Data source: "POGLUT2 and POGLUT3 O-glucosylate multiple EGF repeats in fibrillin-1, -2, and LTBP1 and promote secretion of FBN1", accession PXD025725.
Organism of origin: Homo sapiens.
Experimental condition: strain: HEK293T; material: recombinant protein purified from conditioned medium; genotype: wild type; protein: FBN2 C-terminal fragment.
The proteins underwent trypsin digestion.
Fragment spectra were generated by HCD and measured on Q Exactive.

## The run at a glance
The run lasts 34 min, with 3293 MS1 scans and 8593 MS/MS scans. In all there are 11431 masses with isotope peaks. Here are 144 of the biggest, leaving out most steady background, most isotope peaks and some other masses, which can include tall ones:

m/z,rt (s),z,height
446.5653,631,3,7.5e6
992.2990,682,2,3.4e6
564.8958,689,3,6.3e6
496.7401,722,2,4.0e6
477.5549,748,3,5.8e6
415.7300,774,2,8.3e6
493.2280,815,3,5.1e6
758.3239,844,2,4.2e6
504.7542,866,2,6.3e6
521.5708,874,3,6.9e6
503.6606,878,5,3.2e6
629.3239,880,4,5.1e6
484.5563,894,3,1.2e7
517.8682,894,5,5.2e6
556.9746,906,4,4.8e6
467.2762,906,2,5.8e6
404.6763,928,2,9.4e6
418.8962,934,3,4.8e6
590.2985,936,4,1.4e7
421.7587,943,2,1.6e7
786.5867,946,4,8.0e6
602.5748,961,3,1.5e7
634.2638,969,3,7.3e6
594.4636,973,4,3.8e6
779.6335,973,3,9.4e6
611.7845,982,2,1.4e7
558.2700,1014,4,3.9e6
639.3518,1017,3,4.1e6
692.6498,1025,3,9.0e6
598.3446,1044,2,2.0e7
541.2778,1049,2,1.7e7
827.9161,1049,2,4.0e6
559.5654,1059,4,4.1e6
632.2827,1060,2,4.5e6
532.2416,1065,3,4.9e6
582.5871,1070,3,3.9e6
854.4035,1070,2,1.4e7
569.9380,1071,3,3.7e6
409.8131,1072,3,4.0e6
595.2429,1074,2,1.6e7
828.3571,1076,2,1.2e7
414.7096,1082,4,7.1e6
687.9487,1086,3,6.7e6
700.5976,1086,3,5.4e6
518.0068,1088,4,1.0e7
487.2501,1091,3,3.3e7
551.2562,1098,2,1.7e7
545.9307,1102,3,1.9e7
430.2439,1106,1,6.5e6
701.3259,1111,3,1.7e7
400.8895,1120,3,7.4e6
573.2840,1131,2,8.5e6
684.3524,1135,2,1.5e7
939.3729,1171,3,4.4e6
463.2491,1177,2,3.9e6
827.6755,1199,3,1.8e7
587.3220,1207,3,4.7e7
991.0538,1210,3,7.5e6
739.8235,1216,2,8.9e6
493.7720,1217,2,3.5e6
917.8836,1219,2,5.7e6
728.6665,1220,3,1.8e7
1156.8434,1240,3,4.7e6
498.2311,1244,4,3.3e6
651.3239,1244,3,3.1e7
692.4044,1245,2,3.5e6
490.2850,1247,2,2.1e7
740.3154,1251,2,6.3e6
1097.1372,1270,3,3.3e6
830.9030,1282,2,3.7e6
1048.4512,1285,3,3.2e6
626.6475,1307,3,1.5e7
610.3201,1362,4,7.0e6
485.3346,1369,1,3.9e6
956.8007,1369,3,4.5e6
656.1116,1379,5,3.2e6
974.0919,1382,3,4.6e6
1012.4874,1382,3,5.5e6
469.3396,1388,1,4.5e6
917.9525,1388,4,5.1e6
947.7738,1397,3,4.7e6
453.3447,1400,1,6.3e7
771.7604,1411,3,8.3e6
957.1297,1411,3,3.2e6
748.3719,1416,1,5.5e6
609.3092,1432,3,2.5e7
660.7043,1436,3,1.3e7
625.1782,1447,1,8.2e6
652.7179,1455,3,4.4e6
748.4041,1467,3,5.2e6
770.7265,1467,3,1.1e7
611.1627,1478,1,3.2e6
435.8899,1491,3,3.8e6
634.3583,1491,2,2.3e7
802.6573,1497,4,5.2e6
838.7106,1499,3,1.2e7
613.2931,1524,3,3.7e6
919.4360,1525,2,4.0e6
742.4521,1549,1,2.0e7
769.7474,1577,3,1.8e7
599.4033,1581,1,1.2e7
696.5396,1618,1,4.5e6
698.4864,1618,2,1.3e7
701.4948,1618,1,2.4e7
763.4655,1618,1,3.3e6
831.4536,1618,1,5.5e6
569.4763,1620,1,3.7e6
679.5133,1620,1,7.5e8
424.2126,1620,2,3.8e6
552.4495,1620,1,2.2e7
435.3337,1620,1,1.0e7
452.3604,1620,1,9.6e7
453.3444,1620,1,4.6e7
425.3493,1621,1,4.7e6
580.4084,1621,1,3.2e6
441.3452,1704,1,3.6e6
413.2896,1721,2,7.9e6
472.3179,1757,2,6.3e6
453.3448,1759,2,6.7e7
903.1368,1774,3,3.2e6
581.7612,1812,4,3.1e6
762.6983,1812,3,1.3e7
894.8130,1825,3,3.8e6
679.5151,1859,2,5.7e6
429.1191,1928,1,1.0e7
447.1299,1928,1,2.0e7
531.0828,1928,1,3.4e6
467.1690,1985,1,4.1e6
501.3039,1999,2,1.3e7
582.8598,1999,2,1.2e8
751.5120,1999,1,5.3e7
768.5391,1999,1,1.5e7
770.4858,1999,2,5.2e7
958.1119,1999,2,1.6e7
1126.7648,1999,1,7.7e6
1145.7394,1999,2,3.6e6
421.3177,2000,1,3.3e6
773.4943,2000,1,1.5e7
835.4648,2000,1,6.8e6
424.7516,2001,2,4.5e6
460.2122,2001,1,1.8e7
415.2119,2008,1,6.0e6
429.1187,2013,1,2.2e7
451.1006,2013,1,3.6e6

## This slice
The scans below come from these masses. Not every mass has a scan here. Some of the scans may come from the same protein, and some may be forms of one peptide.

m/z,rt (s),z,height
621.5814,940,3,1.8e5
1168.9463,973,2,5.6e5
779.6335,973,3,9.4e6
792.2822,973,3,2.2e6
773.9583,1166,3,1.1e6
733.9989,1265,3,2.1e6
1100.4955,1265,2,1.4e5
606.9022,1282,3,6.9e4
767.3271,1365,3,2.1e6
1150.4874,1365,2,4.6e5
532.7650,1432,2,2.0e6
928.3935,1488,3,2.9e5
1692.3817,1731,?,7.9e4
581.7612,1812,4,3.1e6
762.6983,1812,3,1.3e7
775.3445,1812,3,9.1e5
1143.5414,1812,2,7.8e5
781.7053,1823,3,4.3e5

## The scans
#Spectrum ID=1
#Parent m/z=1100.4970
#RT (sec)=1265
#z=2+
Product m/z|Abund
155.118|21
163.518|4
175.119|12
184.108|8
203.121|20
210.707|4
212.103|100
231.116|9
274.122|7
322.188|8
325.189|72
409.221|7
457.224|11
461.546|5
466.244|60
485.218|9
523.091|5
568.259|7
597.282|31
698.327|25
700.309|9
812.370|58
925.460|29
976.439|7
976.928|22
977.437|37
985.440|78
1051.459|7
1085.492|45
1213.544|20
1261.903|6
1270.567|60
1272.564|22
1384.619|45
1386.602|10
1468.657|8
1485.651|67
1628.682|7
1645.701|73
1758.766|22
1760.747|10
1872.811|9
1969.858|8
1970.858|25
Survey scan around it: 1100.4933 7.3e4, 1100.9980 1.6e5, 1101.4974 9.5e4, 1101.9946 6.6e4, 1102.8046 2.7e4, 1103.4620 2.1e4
Peptide: VMPNLC[+57.0215]TNGQC[+57.0215]INTMGSFR
Estimated confidence: 0.99
Source protein: Fibrillin-2 (FBN2, P35556)
Peak identities: 175.119 -> y_1, 184.108 -> int. PN-CO, 203.121 -> a_2, 212.103 -> int. PN, 231.116 -> b_2, 274.122 -> int. LC[+57.0215], 322.188 -> y_2, 325.189 -> int. PNL, 409.221 -> y_3, 466.244 -> y_4, 485.218 -> int. PNLC[+57.0215], 597.282 -> y_5, 698.327 -> y_6, 700.309 -> int. PNLC[+57.0215]TN, 812.370 -> y_7, 925.460 -> y_8, 976.439 -> y_17-H2O(2+), 976.928 -> y_17-NH3(2+), 977.437 -> y_17-NH3(2+)+i, 985.440 -> y_17(2+), 1085.492 -> y_9, 1213.544 -> y_10, 1270.567 -> y_11, 1384.619 -> y_12, 1468.657 -> y_13-NH3, 1485.651 -> y_13, 1628.682 -> y_14-NH3, 1645.701 -> y_14, 1758.766 -> y_15, 1872.811 -> y_16, 1969.858 -> y_17

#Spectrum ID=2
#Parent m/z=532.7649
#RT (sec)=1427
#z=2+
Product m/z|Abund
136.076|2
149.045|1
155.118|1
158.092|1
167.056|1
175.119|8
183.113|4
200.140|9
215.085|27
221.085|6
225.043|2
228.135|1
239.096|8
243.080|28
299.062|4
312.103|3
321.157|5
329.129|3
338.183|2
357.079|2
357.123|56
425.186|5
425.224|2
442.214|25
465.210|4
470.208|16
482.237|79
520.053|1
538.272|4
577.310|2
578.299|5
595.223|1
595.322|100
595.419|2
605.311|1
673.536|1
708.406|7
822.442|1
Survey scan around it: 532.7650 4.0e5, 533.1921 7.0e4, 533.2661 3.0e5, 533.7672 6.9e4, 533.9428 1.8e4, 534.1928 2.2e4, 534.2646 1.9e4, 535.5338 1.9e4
Peptide: C[+39.9949]VNIIGSYR
Estimated confidence: 0.75
Source protein: Fibrillin-2 (FBN2, P35556) (or a close relative), if the peptide is right
Peak identities: 136.076 -> Imm-Y, 158.092 -> y_1-NH3, 175.119 -> y_1, 200.140 -> int. NI-CO, 215.085 -> a_2, 228.135 -> int. NI, 243.080 -> b_2, 321.157 -> y_2-NH3, 329.129 -> a_3, 338.183 -> y_2, 357.123 -> b_3, 442.214 -> a_4, 465.210 -> y_4-NH3, 470.208 -> b_4, 482.237 -> y_4, 577.310 -> y_5-H2O, 578.299 -> y_5-NH3, 595.322 -> y_5, 708.406 -> y_6, 822.442 -> y_7

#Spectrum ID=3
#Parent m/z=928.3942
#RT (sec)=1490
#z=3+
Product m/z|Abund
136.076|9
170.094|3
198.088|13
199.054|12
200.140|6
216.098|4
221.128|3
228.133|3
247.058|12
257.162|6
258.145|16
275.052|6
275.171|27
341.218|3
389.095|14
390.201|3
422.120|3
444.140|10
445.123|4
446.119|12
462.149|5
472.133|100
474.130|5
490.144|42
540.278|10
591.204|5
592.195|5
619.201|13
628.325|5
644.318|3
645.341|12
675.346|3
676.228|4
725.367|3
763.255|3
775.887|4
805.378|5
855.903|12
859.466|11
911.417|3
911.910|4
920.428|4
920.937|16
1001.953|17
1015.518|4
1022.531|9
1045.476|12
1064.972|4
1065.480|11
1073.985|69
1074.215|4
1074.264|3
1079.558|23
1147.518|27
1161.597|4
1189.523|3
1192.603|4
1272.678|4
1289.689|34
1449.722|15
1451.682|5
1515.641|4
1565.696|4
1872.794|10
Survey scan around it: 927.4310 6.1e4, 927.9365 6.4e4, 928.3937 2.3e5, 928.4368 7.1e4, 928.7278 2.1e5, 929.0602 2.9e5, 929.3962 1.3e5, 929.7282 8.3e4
Peptide: C[+39.9949]MNTFGSYEC[+57.0215]TC[+57.0215]PIGYALREDQK
Estimated confidence: 0.75
Source protein: Fibrillin-2 (FBN2, P35556), if the peptide is right
Peak identities: 136.076 -> Imm-Y, 198.088 -> int. NT-H2O, 216.098 -> int. NT, 247.058 -> a_2, 257.162 -> y_2-H2O, 258.145 -> y_2-NH3, 275.052 -> b_2, 275.171 -> y_2, 389.095 -> b_3, 390.201 -> y_3, 422.120 -> int. C[+57.0215]TC[+57.0215], 462.149 -> a_4, 472.133 -> b_4-H2O, 490.144 -> b_4, 540.278 -> y_9(2+), 619.201 -> b_5-H2O, 645.341 -> y_11(2+), 675.346 -> y_5, 676.228 -> b_6-H2O, 725.367 -> y_12(2+), 763.255 -> b_7-H2O, 775.887 -> y_13(2+), 855.903 -> y_14(2+), 859.466 -> y_7, 911.417 -> y_15-H2O(2+), 911.910 -> y_15-NH3(2+), 920.428 -> y_15(2+), 1001.953 -> y_16(2+), 1022.531 -> y_8, 1045.476 -> y_17(2+), 1064.972 -> y_18-H2O(2+), 1065.480 -> y_18-NH3(2+), 1073.985 -> y_18(2+), 1079.558 -> y_9, 1147.518 -> y_19(2+), 1189.523 -> y_20-NH3(2+), 1272.678 -> y_11-NH3, 1289.689 -> y_11, 1449.722 -> y_12

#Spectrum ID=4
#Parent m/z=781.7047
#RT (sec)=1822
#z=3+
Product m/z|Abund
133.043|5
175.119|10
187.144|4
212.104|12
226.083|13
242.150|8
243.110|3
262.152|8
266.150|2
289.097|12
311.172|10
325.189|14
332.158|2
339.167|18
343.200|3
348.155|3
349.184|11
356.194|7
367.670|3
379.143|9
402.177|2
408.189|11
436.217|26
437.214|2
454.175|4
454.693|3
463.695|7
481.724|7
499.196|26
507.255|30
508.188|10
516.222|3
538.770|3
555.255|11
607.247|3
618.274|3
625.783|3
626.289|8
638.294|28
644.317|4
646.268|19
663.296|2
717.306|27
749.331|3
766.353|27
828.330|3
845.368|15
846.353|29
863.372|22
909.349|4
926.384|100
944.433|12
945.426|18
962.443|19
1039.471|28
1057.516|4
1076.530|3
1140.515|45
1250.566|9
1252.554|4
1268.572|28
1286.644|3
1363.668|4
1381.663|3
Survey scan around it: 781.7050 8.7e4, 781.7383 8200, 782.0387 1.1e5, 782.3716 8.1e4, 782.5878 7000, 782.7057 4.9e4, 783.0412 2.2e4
Peptide: unknown

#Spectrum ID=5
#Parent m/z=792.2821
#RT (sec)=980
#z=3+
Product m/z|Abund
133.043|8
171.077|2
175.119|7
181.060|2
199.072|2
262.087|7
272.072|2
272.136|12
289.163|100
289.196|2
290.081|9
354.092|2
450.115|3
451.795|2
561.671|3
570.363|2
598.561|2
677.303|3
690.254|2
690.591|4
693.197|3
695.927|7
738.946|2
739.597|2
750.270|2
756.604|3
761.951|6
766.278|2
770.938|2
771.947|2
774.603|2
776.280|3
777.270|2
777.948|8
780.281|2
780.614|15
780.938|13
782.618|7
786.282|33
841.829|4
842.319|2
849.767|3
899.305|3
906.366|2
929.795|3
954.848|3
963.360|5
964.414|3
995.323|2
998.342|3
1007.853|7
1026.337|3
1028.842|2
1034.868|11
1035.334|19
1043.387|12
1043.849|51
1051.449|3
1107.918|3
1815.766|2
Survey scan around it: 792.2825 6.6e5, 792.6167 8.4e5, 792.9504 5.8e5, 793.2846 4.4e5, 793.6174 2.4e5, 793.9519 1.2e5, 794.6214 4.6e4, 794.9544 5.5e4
Peptide: unassigned

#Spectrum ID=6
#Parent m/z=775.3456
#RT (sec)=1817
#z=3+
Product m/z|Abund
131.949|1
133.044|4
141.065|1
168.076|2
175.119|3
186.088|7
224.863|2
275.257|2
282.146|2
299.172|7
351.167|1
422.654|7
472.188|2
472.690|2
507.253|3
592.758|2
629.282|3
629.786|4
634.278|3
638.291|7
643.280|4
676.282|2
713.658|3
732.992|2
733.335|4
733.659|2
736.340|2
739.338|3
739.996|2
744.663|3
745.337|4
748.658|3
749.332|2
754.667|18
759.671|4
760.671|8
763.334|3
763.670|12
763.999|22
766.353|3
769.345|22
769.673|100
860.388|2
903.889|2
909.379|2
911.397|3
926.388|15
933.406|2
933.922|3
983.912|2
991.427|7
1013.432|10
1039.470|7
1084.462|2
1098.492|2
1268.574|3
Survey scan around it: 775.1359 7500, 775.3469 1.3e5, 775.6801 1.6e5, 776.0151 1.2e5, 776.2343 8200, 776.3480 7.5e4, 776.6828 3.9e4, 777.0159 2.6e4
Peptide: QGLC[+57.0215]FAEVLQTIC[+57.0215]QMASSSR with a calcium ion in place of two protons (+37.947 Da); the site is not settled
Estimated confidence: 0.90
Source protein: Fibrillin-2 (FBN2, P35556)
Peak identities: 133.044 -> Imm-C(cam), 168.076 -> b_2-H2O, 175.119 -> y_1, 186.088 -> b_2, 282.146 -> b_3-NH3, 299.172 -> b_3, 507.253 -> y_5, 638.291 -> y_6, 749.332 -> y_7-NH3, 766.353 -> y_7, 769.345 -> parent-H2O(3+), 769.673 -> parent-NH3(3+), 926.388 -> y_8, 1013.432 -> y_17(2+), 1039.470 -> y_9, 1098.492 -> y_19(2+), 1268.574 -> y_11

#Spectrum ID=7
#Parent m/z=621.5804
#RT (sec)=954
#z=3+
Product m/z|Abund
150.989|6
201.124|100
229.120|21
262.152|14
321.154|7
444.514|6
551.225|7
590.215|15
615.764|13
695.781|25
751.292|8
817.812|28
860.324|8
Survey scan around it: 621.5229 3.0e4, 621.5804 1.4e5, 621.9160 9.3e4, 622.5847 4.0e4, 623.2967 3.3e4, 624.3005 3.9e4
Peptide: DLDEC[+57.0215]AEGLH[+57.0215]DC[+57.0215]ESR
Estimated confidence: 0.35
Source protein: Fibrillin-2 (FBN2, P35556), if the peptide is right
Peak identities: 201.124 -> a_2, 229.120 -> b_2, 262.152 -> y_2, 551.225 -> y_4, 615.764 -> y_10(2+), 695.781 -> y_11(2+), 751.292 -> y_12-H2O(2+), 817.812 -> y_13(2+), 860.324 -> y_6

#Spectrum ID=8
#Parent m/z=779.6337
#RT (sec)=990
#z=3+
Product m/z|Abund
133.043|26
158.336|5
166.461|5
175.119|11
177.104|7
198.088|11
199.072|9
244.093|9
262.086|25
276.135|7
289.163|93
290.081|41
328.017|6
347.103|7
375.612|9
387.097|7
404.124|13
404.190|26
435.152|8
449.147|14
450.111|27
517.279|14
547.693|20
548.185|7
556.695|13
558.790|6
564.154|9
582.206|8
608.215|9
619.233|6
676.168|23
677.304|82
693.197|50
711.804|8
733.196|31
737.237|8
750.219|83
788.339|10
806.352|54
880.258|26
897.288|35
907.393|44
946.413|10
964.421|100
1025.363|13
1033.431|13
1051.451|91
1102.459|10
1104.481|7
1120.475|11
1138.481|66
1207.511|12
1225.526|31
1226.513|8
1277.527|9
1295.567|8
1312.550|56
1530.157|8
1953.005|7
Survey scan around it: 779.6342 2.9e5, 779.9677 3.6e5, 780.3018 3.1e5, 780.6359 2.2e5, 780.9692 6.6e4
Peptide: C[+57.0215]EC[+57.0215]NEGFQSSSSGTEC[+57.0215]LDNR
Estimated confidence: 0.99
Source protein: Fibrillin-2 (FBN2, P35556)
Peak identities: 133.043 -> a_1, 175.119 -> y_1, 244.093 -> int. NE, 262.086 -> a_2, 276.135 -> int. FQ, 289.163 -> y_2, 290.081 -> b_2, 404.124 -> int. EC[+57.0215]N, 404.190 -> y_3, 450.111 -> b_3, 517.279 -> y_4, 564.154 -> b_4, 676.168 -> b_5-NH3, 677.304 -> y_5, 693.197 -> b_5, 711.804 -> y_13-H2O(2+), 733.196 -> b_6-NH3, 750.219 -> b_6, 788.339 -> y_6-H2O, 806.352 -> y_6, 880.258 -> b_7-NH3, 897.288 -> b_7, 907.393 -> y_7, 946.413 -> y_8-H2O, 964.421 -> y_8, 1033.431 -> y_9-H2O, 1051.451 -> y_9, 1120.475 -> y_10-H2O, 1138.481 -> y_10, 1207.511 -> y_11-H2O, 1225.526 -> y_11, 1312.550 -> y_12

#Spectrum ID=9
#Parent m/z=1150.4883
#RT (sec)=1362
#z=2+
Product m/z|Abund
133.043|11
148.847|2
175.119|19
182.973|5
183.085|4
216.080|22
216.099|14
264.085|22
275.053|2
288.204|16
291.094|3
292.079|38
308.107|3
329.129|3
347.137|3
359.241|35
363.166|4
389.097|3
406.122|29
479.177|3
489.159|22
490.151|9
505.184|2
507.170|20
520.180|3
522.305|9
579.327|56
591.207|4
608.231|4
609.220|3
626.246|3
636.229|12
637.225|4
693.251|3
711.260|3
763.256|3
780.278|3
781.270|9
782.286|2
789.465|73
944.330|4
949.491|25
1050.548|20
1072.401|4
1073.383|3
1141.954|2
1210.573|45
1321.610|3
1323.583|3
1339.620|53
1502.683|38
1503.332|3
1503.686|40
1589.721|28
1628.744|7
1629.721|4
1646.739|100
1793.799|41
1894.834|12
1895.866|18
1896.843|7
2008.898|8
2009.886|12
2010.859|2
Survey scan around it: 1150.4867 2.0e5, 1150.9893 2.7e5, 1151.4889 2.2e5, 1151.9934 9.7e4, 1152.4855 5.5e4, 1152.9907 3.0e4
Peptide: C[+57.0215]MNTFGSYEC[+57.0215]TC[+57.0215]PIGYALR
Estimated confidence: 0.99
Source protein: Fibrillin-2 (FBN2, P35556)
Peak identities: 133.043 -> a_1, 175.119 -> y_1, 216.099 -> int. NT, 264.085 -> a_2, 288.204 -> y_2, 292.079 -> b_2, 329.129 -> int. MNT-H2O, 347.137 -> int. MNT, 359.241 -> y_3, 363.166 -> int. NTF, 389.097 -> b_3-NH3, 406.122 -> b_3, 479.177 -> a_4, 489.159 -> b_4-H2O, 507.170 -> b_4, 522.305 -> y_4, 579.327 -> y_5, 636.229 -> b_5-H2O, 693.251 -> b_6-H2O, 711.260 -> b_6, 780.278 -> b_7-H2O, 781.270 -> b_7-NH3, 789.465 -> y_7, 944.330 -> b_8-NH3, 949.491 -> y_8, 1050.548 -> y_9, 1073.383 -> b_9-NH3, 1210.573 -> y_10, 1321.610 -> y_11-H2O, 1339.620 -> y_11, 1502.683 -> y_12, 1503.686 -> y_12+i, 1589.721 -> y_13, 1629.721 -> y_14-NH3, 1646.739 -> y_14, 1793.799 -> y_15, 2008.898 -> y_17, 2009.886 -> y_17+i

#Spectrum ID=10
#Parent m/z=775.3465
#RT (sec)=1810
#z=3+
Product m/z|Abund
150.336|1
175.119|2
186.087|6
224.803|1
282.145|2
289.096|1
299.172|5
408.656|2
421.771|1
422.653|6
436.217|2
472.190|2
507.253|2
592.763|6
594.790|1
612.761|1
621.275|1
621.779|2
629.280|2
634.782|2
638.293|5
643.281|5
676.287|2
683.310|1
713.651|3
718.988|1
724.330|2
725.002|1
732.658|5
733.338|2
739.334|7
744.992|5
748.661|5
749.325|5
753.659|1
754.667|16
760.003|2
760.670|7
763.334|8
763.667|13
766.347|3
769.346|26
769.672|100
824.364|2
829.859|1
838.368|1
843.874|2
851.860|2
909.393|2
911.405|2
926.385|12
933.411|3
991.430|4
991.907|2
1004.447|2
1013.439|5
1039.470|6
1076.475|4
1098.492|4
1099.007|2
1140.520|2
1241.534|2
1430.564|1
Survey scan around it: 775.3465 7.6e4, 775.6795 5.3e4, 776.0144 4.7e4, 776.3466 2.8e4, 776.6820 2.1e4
The same precursor as scan 6 and at about the same time. The peaks in common include scan 6's y_1, y_5, y_6, y_7, y_8, y_9, y_17(2+) and y_19(2+).
Peptide: QGLC[+57.0215]FAEVLQTIC[+57.0215]QMASSSR plus a calcium ion in place of two protons (+37.947 Da), site not determined
Estimated confidence: 0.90
Source protein: Fibrillin-2 (FBN2, P35556)
Peak identities: 175.119 -> y_1, 186.087 -> b_2, 282.145 -> b_3-NH3, 289.096 -> int. C[+57.0215]Q, 299.172 -> b_3, 436.217 -> y_4, 507.253 -> y_5, 621.275 -> y_6-NH3, 638.293 -> y_6, 713.651 -> y_18(3+), 732.658 -> y_19(3+), 749.325 -> y_7-NH3, 766.347 -> y_7, 769.346 -> parent-H2O(3+), 769.672 -> parent-NH3(3+), 824.364 -> y_14(2+), 926.385 -> y_8, 933.411 -> y_16(2+), 1013.439 -> y_17(2+), 1039.470 -> y_9, 1098.492 -> y_19(2+), 1140.520 -> y_10

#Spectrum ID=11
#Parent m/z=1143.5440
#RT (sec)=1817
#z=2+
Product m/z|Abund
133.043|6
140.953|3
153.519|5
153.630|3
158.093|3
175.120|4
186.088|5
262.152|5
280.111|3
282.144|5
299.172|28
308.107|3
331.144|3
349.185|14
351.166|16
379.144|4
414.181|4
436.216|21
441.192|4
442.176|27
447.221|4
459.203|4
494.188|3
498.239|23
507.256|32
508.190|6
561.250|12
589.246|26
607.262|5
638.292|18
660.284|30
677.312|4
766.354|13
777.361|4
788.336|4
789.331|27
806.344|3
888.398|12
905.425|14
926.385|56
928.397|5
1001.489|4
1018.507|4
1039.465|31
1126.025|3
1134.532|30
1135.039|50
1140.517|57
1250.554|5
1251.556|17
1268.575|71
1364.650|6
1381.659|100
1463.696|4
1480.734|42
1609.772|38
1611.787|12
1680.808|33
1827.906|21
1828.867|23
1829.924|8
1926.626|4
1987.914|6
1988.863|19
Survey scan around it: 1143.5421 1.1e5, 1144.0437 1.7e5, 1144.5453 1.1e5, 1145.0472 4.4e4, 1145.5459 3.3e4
Against scan 6, this peptide measures about 37.94 Da lighter. Shared peaks include that scan's b_3, y_1, y_5, y_6, y_7, y_8, y_9 and y_11.
Peptide: QGLC[+57.0215]FAEVLQTIC[+57.0215]QMASSSR
Estimated confidence: 0.99
Source protein: Fibrillin-2 (FBN2, P35556)
Peak identities: 133.043 -> Imm-C(cam), 158.093 -> a_2, 175.120 -> y_1, 186.088 -> b_2, 262.152 -> y_2, 280.111 -> int. C[+57.0215]F-CO, 282.144 -> b_3-NH3, 299.172 -> b_3, 308.107 -> int. C[+57.0215]F, 331.144 -> int. GLC[+57.0215], 349.185 -> y_3, 379.144 -> int. C[+57.0215]FA, 436.216 -> y_4, 441.192 -> b_4-H2O, 442.176 -> b_4-NH3, 459.203 -> b_4, 507.256 -> y_5, 508.190 -> int. C[+57.0215]FAE, 589.246 -> b_5-NH3, 638.292 -> y_6, 660.284 -> b_6-NH3, 677.312 -> b_6, 766.354 -> y_7, 788.336 -> b_7-H2O, 789.331 -> b_7-NH3, 806.344 -> b_7, 888.398 -> b_8-NH3, 905.425 -> b_8, 926.385 -> y_8, 1001.489 -> b_9-NH3, 1018.507 -> b_9, 1039.465 -> y_9, 1134.532 -> parent-H2O(2+), 1135.039 -> parent-H2O(2+)+i, 1140.517 -> y_10, 1250.554 -> y_11-H2O, 1251.556 -> y_11-NH3, 1268.575 -> y_11, 1381.659 -> y_12, 1463.696 -> y_13-NH3, 1480.734 -> y_13, 1609.772 -> y_14, 1680.808 -> y_15, 1987.914 -> y_17

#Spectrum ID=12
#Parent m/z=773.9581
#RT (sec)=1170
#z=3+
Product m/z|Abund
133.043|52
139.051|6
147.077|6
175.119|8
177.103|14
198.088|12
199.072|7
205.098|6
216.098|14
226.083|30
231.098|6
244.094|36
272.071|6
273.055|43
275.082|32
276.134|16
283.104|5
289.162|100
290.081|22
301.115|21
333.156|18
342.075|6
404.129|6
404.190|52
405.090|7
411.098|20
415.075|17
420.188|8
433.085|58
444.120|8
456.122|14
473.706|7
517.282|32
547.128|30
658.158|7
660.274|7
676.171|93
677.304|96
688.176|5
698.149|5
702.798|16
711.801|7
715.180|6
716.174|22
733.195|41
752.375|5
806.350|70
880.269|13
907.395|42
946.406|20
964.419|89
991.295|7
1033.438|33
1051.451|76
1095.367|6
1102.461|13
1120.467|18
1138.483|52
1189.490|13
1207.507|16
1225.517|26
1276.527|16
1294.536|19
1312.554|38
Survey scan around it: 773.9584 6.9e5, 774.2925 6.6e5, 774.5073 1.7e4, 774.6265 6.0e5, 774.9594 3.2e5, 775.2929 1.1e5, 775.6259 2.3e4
Compared with scan 8, the neutral mass is about 17.03 Da lighter. Shared peaks include that scan's y_5, y_6, y_7, y_8, y_9, y_10, y_11 and y_12. Shifted by that mass: scan 8's b_2 to 273.055, b_3 to 433.085, b_4 to 547.128, b_5 to 676.171, b_6 to 733.195.
Peptide: C[+39.9949]EC[+57.0215]NEGFQSSSSGTEC[+57.0215]LDNR
Estimated confidence: 0.75
Source protein: Fibrillin-2 (FBN2, P35556), if the peptide is right
Peak identities: 133.043 -> Imm-C(cam), 175.119 -> y_1, 177.103 -> int. GF-CO, 198.088 -> int. QS-H2O, 205.098 -> int. GF, 216.098 -> int. QS, 226.083 -> int. NE-H2O, 231.098 -> int. TE, 244.094 -> int. NE, 272.071 -> int. EC[+57.0215]-H2O, 273.055 -> b_2, 275.082 -> int. C[+57.0215]N, 276.134 -> int. FQ, 283.104 -> int. NEG-H2O, 289.162 -> y_2, 290.081 -> int. EC[+57.0215], 301.115 -> int. NEG, 333.156 -> int. GFQ, 404.190 -> y_3, 405.090 -> a_3, 415.075 -> b_3-H2O, 420.188 -> int. GFQS, 433.085 -> b_3, 473.706 -> y_8-H2O(2+), 547.128 -> b_4, 658.158 -> b_5-H2O, 660.274 -> y_5-NH3, 676.171 -> b_5, 677.304 -> y_5, 711.801 -> y_13-H2O(2+), 715.180 -> b_6-H2O, 716.174 -> b_6-NH3, 733.195 -> b_6, 806.350 -> y_6, 880.269 -> b_7, 907.395 -> y_7, 946.406 -> y_8-H2O, 964.419 -> y_8, 991.295 -> b_8-NH3, 1033.438 -> y_9-H2O, 1051.451 -> y_9, 1120.467 -> y_10-H2O, 1138.483 -> y_10, 1207.507 -> y_11-H2O, 1225.517 -> y_11, 1294.536 -> y_12-H2O, 1312.554 -> y_12

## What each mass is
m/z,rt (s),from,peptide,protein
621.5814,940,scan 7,DLDEC[+57.0215]AEGLH[+57.0215]DC[+57.0215]ESR (only a guess),"FBN2, if the peptide is right"
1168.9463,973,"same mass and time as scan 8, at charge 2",C[+57.0215]EC[+57.0215]NEGFQSSSSGTEC[+57.0215]LDNR,FBN2
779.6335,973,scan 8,C[+57.0215]EC[+57.0215]NEGFQSSSSGTEC[+57.0215]LDNR,FBN2
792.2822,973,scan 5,unlabelled,-
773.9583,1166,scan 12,C[+39.9949]EC[+57.0215]NEGFQSSSSGTEC[+57.0215]LDNR (uncertain),"FBN2, if the peptide is right"
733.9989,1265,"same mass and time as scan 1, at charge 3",VMPNLC[+57.0215]TNGQC[+57.0215]INTMGSFR,FBN2
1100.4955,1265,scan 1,VMPNLC[+57.0215]TNGQC[+57.0215]INTMGSFR,FBN2
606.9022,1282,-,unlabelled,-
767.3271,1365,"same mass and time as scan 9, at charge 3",C[+57.0215]MNTFGSYEC[+57.0215]TC[+57.0215]PIGYALR,FBN2
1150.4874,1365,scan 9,C[+57.0215]MNTFGSYEC[+57.0215]TC[+57.0215]PIGYALR,FBN2
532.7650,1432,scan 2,C[+39.9949]VNIIGSYR (uncertain),"FBN2 (or a close relative), if the peptide is right"
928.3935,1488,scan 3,C[+39.9949]MNTFGSYEC[+57.0215]TC[+57.0215]PIGYALREDQK (uncertain),"FBN2, if the peptide is right"
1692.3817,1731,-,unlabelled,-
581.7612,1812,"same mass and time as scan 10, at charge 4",QGLC[+57.0215]FAEVLQTIC[+57.0215]QMASSSR with a calcium ion in place of two protons (+37.947 Da); the site is not settled,FBN2
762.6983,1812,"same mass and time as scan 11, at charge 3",QGLC[+57.0215]FAEVLQTIC[+57.0215]QMASSSR,FBN2
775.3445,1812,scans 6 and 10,QGLC[+57.0215]FAEVLQTIC[+57.0215]QMASSSR with a calcium ion in place of two protons (+37.947 Da); the site is not settled,FBN2
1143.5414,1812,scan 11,QGLC[+57.0215]FAEVLQTIC[+57.0215]QMASSSR,FBN2
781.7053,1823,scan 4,unlabelled,-

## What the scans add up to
- Scans 1, 6, 8, 9, 10 and 11: 4 peptides of Fibrillin-2 (FBN2, P35556). These scans cover residues 2268-2286, 2363-2402 and 2455-2473 of its 2912 residues. Scans 2, 3, 7 and 12 may belong here too.